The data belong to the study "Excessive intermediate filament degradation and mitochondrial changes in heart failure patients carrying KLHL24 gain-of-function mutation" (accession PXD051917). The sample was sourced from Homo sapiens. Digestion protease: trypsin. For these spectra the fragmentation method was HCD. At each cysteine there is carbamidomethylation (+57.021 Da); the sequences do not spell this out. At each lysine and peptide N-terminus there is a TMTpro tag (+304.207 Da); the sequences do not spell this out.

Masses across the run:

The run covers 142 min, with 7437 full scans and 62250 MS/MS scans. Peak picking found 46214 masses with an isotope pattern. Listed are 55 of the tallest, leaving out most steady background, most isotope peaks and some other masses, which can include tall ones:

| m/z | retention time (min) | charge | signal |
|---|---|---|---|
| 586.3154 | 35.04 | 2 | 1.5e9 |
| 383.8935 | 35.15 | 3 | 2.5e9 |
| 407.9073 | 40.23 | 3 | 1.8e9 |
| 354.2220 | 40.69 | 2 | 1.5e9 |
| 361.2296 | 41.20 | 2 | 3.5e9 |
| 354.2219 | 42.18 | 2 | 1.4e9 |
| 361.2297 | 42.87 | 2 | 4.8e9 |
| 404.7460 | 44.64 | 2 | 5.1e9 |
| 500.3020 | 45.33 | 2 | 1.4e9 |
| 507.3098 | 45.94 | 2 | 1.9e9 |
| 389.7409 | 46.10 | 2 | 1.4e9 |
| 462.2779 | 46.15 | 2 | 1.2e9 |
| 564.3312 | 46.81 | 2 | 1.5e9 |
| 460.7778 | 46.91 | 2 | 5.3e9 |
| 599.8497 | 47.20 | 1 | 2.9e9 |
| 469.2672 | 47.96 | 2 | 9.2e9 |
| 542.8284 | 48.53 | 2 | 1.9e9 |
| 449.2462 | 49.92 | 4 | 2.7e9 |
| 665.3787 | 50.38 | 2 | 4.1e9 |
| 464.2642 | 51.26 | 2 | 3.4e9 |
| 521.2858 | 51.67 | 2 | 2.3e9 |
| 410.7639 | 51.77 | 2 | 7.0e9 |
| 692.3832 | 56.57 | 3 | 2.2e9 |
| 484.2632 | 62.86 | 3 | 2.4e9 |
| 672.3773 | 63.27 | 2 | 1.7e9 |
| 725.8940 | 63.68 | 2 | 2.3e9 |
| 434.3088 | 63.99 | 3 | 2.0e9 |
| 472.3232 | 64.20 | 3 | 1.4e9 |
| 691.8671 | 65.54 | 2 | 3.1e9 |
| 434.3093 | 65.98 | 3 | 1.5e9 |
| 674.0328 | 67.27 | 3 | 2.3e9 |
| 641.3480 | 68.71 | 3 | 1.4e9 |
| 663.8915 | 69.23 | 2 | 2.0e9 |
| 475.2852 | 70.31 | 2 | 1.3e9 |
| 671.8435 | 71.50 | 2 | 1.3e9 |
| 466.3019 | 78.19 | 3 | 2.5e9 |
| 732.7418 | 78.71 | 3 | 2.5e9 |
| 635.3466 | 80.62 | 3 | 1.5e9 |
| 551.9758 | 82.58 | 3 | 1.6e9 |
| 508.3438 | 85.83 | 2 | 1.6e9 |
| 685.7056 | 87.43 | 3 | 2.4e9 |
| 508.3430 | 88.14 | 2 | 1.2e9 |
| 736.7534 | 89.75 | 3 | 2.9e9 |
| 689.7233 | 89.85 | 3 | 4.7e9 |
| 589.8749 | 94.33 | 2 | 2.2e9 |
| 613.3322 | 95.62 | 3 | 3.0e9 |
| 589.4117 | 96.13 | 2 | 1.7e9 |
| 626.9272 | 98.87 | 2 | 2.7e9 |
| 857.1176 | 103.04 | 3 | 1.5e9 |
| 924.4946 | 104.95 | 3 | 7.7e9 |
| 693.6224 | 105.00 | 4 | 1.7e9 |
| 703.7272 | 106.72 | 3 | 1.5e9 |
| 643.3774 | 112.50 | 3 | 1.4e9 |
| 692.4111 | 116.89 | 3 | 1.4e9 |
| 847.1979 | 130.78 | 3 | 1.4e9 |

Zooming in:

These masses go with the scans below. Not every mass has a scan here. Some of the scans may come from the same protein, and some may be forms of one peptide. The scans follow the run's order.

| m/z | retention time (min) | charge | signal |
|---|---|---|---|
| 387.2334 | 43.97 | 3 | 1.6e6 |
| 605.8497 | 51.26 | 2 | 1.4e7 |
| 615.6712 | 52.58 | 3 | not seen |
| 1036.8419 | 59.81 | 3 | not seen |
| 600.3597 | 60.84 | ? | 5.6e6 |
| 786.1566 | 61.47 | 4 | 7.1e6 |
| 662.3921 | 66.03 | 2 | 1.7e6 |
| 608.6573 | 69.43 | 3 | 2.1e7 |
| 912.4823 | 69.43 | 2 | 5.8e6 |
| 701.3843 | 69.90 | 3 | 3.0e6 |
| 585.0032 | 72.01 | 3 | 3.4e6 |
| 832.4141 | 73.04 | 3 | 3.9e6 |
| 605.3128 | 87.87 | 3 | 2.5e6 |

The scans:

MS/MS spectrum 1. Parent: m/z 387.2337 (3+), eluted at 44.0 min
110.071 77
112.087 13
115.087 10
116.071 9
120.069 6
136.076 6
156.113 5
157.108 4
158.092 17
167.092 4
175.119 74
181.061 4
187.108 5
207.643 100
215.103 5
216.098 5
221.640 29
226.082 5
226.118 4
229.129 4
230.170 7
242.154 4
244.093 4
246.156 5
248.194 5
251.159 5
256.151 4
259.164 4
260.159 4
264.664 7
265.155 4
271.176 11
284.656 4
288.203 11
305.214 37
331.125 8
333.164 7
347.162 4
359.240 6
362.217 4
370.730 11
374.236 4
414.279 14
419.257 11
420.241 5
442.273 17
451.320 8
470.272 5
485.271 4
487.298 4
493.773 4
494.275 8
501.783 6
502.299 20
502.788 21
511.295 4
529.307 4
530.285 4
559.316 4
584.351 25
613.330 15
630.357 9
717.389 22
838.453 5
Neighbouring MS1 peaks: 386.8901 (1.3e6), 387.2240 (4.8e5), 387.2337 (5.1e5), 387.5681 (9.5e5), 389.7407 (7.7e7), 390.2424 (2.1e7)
Annotation: y1 +R 175.119, y2 +A 246.156, y3 +I 359.240, y4 +Q 487.298, y5 +P 584.351, y6++ +R 370.730, b1 +D 420.241, y1-H2O 157.108, y1-NH3 158.092, y2-NH3 229.129, y4-NH3 470.272, y6-NH3++ 362.217, b2-NH3 559.316, imm R-NH3 112.087, whole tag 305.214
Candidate: DRPQIAR (prob. 99%)

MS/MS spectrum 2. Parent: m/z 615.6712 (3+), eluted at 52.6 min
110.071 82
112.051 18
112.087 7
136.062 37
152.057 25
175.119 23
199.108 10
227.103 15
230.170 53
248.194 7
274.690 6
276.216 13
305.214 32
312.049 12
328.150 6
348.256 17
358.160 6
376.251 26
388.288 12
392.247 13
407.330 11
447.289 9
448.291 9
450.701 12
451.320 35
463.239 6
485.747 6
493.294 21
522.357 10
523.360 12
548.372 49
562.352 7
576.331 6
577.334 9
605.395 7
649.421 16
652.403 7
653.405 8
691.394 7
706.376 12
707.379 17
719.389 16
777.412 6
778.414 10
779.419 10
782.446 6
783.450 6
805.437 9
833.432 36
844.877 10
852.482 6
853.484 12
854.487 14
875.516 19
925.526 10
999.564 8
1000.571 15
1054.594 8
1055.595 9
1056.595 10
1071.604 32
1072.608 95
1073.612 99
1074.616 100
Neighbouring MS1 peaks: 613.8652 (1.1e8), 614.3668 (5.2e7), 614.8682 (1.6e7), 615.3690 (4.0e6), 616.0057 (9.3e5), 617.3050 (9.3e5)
Annotation: y1 +K 451.320, y2 +P 548.372, y2++ 274.690, y3 +T 649.421, y5 +PE 875.516, b1 +S 392.247, b2 +T 493.294, b4 +PE 719.389, b5 +N 833.432, b6++ +H 485.747, a3 562.352, a4 691.394, a5 805.437, internal TPE 328.150, imm H 110.071, whole tag 305.214
Candidate: STPENHPETPK (prob. 99%)

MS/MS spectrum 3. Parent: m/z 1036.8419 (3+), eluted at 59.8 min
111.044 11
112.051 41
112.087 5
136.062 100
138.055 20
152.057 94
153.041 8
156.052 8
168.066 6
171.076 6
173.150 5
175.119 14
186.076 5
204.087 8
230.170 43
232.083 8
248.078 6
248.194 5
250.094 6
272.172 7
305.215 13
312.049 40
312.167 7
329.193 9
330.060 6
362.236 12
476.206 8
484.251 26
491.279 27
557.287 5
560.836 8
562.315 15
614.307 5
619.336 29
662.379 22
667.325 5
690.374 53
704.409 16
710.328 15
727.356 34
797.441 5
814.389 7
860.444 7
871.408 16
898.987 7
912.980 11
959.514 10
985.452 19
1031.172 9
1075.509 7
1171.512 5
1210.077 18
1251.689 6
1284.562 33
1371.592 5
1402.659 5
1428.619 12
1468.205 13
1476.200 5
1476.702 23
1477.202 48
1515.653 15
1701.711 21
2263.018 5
Annotation: none
Candidate: no confident match

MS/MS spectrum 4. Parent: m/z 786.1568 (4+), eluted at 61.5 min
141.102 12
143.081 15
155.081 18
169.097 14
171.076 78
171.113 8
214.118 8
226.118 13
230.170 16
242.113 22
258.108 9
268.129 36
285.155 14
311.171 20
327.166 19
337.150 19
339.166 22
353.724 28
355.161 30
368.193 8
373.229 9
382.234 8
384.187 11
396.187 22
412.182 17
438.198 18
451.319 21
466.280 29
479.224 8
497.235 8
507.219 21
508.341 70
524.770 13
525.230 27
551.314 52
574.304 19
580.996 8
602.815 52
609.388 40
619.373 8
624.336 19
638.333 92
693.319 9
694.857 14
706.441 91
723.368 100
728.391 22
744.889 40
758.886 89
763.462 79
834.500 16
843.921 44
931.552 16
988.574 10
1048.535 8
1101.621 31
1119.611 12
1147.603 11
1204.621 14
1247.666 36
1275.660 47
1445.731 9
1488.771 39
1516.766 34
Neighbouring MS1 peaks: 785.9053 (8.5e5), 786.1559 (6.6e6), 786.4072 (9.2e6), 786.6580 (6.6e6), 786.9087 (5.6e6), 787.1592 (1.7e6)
Annotation: y1 +K 451.319, y2 +G 508.341, y3 +T 609.388, y4 +P 706.441, y4++ 353.724, y5 +G 763.462, y5++ 382.234, y6 +A 834.500, y7 +P 931.552, y7++ 466.280, y8 +G 988.574, y9 +P[Oxidation] 1101.621, y9++ 551.314, y13++ 728.391, b8 1048.535, b8++ 524.770, b9 +V 1147.603, b9++ 574.304, b10 +G 1204.621, b10++ 602.815, b11 +A 1275.660, b11++ 638.333, b12++ +P[Oxidation] 694.857, b13 +G 1445.731, b13++ 723.368, b14 +A 1516.766, b14++ 758.886, b16++ +P[Oxidation]G 843.921, y5-H2O++ 373.229, a9 1119.611, a11 1247.666, a14 1488.771, internal PA-CO 141.102, internal P[Oxidation]G-CO 143.081, internal GP 155.081, internal PA 169.097, internal P[Oxidation]G 171.076, internal AV 171.113, internal GPA 226.118, internal GAP[Oxidation] 242.113, internal P[Oxidation]GS 258.108, internal P[Oxidation]GP 268.129, internal GAVG 285.155, internal AGPT 327.166, internal AP[Oxidation]GP 339.166, internal P[Oxidation]GAP[Oxidation] 355.161, internal P[Oxidation]GPAG 396.187, internal P[Oxidation]GAP[Oxidation]G 412.182, internal P[Oxidation]GPP[Oxidation]G 438.198, internal P[Oxidation]GPP[Oxidation]GS 525.230
Candidate: GDRGETGAVGAP[Oxidation]GAP[Oxidation]GPP[Oxidation]GSP[Oxidation]GPAGPTGK (prob. 70%)

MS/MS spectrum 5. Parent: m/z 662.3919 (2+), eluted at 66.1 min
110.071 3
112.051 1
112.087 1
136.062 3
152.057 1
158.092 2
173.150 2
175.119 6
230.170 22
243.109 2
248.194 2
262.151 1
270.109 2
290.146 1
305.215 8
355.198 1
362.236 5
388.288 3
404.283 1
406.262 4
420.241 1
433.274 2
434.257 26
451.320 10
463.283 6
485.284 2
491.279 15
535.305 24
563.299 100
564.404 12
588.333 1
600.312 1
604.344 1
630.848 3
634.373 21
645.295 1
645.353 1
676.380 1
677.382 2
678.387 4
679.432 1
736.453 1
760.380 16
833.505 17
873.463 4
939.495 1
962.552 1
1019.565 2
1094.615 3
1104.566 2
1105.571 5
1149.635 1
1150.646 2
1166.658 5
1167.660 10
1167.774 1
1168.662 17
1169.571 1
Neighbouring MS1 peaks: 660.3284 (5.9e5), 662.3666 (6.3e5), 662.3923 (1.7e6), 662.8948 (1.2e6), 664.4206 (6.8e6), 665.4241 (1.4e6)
Annotation: y1 +K 451.320, y2 +I 564.404, y3 +D 679.432, y4 +G 736.453, y5 +P 833.505, y6 +E 962.552, b1 +G 362.236, b2 +E 491.279, b3 +P 588.333, b4 +G 645.353, b5 +D 760.380, b6 +I 873.463, a2 463.283, internal PGD 270.109, whole tag 305.215
Candidate: GEPGDIK (prob. 99%)

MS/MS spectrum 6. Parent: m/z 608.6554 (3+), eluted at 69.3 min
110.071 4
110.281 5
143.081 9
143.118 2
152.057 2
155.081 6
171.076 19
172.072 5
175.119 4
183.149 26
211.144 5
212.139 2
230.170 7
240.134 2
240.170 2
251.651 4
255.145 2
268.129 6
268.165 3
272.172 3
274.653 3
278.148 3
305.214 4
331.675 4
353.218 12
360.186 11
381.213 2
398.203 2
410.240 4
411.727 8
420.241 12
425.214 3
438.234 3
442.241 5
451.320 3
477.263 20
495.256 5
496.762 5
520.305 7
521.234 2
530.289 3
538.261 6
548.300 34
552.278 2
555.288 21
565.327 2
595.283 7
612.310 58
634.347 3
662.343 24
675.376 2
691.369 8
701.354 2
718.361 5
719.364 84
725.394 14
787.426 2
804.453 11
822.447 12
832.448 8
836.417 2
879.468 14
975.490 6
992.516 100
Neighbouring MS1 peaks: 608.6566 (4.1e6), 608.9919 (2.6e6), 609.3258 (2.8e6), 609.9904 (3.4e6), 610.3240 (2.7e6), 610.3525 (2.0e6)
Annotation: y1 +R 175.119, y2 +P 272.172, y4 +P[Oxidation]G 442.241, y5 +P[Oxidation] 555.288, y5++ 278.148, y6 +G 612.310, y7 +I 725.394, y8 +P 822.447, y8++ 411.727, y9 +G 879.468, y10 +P[Oxidation] 992.516, y10++ 496.762, b1 +D 420.241, b2 +G 477.263, b3 +A 548.300, b4 +N 662.343, b5 +G 719.364, b6 +I 832.448, y2-NH3 255.145, y4-NH3 425.214, y5-NH3 538.261, y6-NH3 595.283, y10-NH3 975.490, b3-H2O 530.289, b5-H2O 701.354, a3 520.305, a4 634.347, a5 691.369, a6 804.453, internal P[Oxidation]G-CO 143.081, internal GP 155.081, internal P[Oxidation]G 171.076, internal NG 172.072, internal PI-CO 183.149, internal PI 211.144, internal P[Oxidation]GP 268.129, internal GPI 268.165, internal IP[Oxidation]GP 381.213, internal NGIP[Oxidation] 398.203, internal P[Oxidation]GPIG 438.234, whole tag 305.214
Candidate: DGANGIP[Oxidation]GPIGP[Oxidation]P[Oxidation]GPR (prob. 75%)

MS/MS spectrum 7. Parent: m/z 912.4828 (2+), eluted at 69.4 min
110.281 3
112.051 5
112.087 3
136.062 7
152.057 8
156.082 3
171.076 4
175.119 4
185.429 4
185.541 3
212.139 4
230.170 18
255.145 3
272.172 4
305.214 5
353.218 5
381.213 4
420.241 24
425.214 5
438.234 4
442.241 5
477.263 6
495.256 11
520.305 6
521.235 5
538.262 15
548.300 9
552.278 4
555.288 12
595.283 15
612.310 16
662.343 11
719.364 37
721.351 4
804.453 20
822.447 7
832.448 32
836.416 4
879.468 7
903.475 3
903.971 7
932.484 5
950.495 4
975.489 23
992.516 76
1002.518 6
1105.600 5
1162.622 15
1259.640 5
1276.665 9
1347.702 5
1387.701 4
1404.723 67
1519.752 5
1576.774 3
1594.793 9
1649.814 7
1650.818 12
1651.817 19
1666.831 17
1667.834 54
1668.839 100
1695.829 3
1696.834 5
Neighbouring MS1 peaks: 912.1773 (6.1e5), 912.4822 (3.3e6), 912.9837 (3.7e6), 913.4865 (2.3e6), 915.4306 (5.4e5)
Annotation: y1 +R 175.119, y2 +P 272.172, y4 +P[Oxidation]G 442.241, y5 +P[Oxidation] 555.288, y6 +G 612.310, y8 +PI 822.447, y9 +G 879.468, y10 +P[Oxidation] 992.516, y11 +I 1105.600, y12 +G 1162.622, y13 +N 1276.665, y14 +A 1347.702, y15 +G 1404.723, b1 +D 420.241, b2 +G 477.263, b3 +A 548.300, b4 +N 662.343, b5 +G 719.364, b6 +I 832.448, b8 +P[Oxidation]G 1002.518, y2-NH3 255.145, y4-NH3 425.214, y5-NH3 538.262, y6-NH3 595.283, y10-NH3 975.489, y13-NH3 1259.640, y15-NH3 1387.701, a3 520.305, a6 804.453, precursor-H2O++ 903.475, precursor-NH3++ 903.971, internal P[Oxidation]G 171.076, internal IP[Oxidation]GP 381.213, internal P[Oxidation]GPIG 438.234, imm R-NH3 112.087, whole tag 305.214
Candidate: DGANGIP[Oxidation]GPIGP[Oxidation]P[Oxidation]GPR (prob. 75%)

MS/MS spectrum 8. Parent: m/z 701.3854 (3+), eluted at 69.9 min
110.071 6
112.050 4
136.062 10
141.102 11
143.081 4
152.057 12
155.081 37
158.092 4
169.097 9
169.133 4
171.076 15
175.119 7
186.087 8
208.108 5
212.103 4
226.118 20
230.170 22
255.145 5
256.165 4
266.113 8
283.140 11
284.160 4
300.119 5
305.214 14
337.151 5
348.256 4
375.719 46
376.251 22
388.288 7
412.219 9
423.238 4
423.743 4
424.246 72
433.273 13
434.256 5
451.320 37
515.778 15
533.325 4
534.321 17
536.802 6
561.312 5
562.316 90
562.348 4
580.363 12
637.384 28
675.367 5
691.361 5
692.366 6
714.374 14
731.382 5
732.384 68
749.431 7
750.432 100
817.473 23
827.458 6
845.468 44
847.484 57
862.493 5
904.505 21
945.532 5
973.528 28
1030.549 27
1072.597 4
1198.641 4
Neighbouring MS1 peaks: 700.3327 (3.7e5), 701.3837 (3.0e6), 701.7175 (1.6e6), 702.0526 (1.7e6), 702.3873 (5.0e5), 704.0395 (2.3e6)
Annotation: y1 +K 451.320, y2 +E 580.363, y3 +G 637.384, y4 +P[Oxidation] 750.432, y4++ 375.719, y5 +P 847.484, y5++ 424.246, y6 +G 904.505, y8 +PA 1072.597, y8++ 536.802, b1 +A 376.251, b2 +G 433.273, b3 +E 562.316, b4 +P[Oxidation] 675.367, b5 +G 732.384, b6 +L 845.468, b7 +Q 973.528, b8 +G 1030.549, b10 +PA 1198.641, y2-H2O 562.348, b5-H2O 714.374, b6-H2O 827.458, a1 348.256, a3 534.321, a6 817.473, a7 945.532, internal PA-CO 141.102, internal P[Oxidation]G-CO 143.081, internal GP 155.081, internal QG-CO 158.092, internal PA 169.097, internal P[Oxidation]G 171.076, internal QG 186.087, internal GPA 226.118, internal QGP 283.140, internal P[Oxidation]GL 284.160, internal GEP[Oxidation] 300.119, internal P[Oxidation]GLQ 412.219, whole tag 305.214
Candidate: AGEP[Oxidation]GLQGPAGPP[Oxidation]GEK (prob. 90%)

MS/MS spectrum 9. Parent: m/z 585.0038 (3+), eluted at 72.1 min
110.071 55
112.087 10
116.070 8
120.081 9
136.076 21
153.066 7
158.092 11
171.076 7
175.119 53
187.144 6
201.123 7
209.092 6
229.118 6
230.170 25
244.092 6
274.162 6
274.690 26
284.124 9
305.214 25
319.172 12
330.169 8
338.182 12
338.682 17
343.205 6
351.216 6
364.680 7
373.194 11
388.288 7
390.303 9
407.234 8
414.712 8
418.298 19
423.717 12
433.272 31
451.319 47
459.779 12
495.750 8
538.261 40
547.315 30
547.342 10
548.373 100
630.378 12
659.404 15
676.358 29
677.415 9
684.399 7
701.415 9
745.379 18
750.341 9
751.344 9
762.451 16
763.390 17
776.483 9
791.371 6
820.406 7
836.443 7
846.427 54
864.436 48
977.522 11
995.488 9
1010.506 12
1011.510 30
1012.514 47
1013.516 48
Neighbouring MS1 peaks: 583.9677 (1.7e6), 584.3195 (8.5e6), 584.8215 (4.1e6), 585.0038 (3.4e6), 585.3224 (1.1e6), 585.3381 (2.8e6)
Annotation: y1 +K 451.319, y2 +P 548.373, y2++ 274.690, y3 +E 677.415, y4 +V 776.483, b1 +Q 433.272, b2 +N 547.315, b3 +E 676.358, b4 +S 763.390, b5 +T 864.436, b6 +I 977.522, y3-H2O 659.404, b4-H2O 745.379, b5-H2O 846.427, a5 836.443, whole tag 305.214
Candidate: QNESTIVEPK (prob. 99%)

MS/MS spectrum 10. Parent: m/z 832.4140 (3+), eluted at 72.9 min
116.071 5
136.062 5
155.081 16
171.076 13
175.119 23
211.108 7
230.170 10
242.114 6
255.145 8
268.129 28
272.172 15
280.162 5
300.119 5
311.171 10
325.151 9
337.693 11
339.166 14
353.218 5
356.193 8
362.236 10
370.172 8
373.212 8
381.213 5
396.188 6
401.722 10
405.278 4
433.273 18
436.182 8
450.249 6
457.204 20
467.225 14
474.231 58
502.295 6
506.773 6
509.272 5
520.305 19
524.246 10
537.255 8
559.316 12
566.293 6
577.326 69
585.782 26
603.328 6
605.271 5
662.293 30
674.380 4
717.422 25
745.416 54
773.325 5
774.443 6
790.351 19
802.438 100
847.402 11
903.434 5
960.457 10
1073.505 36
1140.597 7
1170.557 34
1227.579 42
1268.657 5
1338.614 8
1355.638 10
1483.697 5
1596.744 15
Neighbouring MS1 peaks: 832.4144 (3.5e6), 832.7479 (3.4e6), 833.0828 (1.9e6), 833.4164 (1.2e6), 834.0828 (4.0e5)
Annotation: y1 +R 175.119, y4 +P[Oxidation]GE 474.231, y5 +M 605.271, y6 +G 662.293, y7 +Q 790.351, y8 +L 903.434, y9 +G 960.457, y10 +P[Oxidation] 1073.505, y10++ 537.255, y11 +P 1170.557, y11++ 585.782, y12 +G 1227.579, y13 +Q 1355.638, y15 +GA 1483.697, y16 +P[Oxidation] 1596.744, y17++ +P 847.402, b1 +G 362.236, b2 +A 433.273, b3 +S 520.305, b4 +G 577.326, b5 +P 674.380, b6 +A 745.416, b7 +G 802.438, b11 1140.597, b12 +Q 1268.657, y4-NH3 457.204, y7-NH3 773.325, y13-NH3 1338.614, b3-H2O 502.295, b4-H2O 559.316, a2 405.278, a6 717.422, a7 774.443, internal GP 155.081, internal P[Oxidation]G 171.076, internal PP[Oxidation] 211.108, internal SGP 242.114, internal GPP[Oxidation] 268.129, internal P[Oxidation]GE 300.119, internal GPP[Oxidation]G 325.151, internal AGPP[Oxidation] 339.166, internal GLQG 356.193, internal P[Oxidation]GAQ 370.172, internal PP[Oxidation]GL 381.213, internal QGPP[Oxidation] 396.188, internal PP[Oxidation]GAQ 467.225, internal PP[Oxidation]GLQ 509.272, internal PP[Oxidation]GAQG 524.246, internal PP[Oxidation]GLQG 566.293
Candidate: GASGPAGPP[Oxidation]GAQGPP[Oxidation]GLQGMP[Oxidation]GER (prob. 75%)

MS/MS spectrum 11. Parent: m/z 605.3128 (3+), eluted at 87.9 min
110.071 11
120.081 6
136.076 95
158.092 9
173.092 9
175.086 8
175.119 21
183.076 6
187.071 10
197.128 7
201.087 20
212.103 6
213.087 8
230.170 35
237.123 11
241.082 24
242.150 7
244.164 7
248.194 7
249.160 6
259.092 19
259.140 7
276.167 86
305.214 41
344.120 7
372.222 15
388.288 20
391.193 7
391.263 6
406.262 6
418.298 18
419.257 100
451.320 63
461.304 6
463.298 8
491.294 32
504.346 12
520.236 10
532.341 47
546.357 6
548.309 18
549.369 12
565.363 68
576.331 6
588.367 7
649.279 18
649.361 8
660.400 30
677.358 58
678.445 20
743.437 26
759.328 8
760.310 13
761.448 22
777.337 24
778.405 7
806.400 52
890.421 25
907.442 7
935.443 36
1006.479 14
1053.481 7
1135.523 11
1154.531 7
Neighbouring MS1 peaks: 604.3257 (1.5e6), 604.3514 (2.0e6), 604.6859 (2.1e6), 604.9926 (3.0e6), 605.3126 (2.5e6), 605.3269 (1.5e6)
Annotation: y1 +R 175.119, y2 +T 276.167, y3 +D 391.193, y4 +E 520.236, y5 +E 649.279, y6 +Q 777.337, y7 +L 890.421, y8 +Y 1053.481, y9 +T 1154.531, b1 +N 419.257, b2 +L 532.341, b3 +Q 660.400, b4 +T 761.448, y1-NH3 158.092, y2-NH3 259.140, y6-H2O 759.328, y6-NH3 760.310, b4-H2O 743.437, a1 391.263, a2 504.346, internal EE-H2O 241.082, internal LQ 242.150, internal EE 259.092, imm Y 136.076, whole tag 305.214
Candidate: NLQTYLQEEDTR (prob. 99%)
Likely also present: WGEEEAELNK (3+, m/z 604.99): y1 451.320, y2 565.363, b3 677.358, y3 678.445, b4 806.400, b5 935.443, b6 1006.479, b7 1135.523

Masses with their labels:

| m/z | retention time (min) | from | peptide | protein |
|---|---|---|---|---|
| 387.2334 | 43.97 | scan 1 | DRPQIAR | NIPBL |
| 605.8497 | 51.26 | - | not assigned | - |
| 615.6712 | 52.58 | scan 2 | STPENHPETPK | NIPBL |
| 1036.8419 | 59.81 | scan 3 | not assigned | - |
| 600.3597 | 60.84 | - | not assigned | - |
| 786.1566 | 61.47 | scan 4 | GDRGETGAVGAP[Oxidation]GAP[Oxidation]GPP[Oxidation]GSP[Oxidation]GPAGPTGK (uncertain) | COL2A1, if the peptide is right |
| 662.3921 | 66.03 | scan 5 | GEPGDIK | COL2A1 |
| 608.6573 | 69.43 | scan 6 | DGANGIP[Oxidation]GPIGP[Oxidation]P[Oxidation]GPR (uncertain) | COL2A1, if the peptide is right |
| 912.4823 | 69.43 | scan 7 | DGANGIP[Oxidation]GPIGP[Oxidation]P[Oxidation]GPR (uncertain) | COL2A1, if the peptide is right |
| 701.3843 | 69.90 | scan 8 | AGEP[Oxidation]GLQGPAGPP[Oxidation]GEK | COL2A1 |
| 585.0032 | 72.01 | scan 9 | QNESTIVEPK | NIPBL |
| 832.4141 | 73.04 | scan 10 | GASGPAGPP[Oxidation]GAQGPP[Oxidation]GLQGMP[Oxidation]GER (uncertain) | COL2A1, if the peptide is right |
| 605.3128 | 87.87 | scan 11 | NLQTYLQEEDTR | NIPBL |

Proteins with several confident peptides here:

- Scans 1, 2, 9 and 11: 4 peptides of Nipped-B-like protein (NIPBL, Q6KC79). These scans cover residues 591-601, 663-672, 2236-2247 and 2720-2726 of its 2804 residues.
- Scans 5 and 8: 2 peptides of Collagen alpha-1(II) chain (COL2A1, P02458). These scans cover residues 107-113 and 941-956 of its 1487 residues. Scans 4, 6, 7 and 10 may belong here too.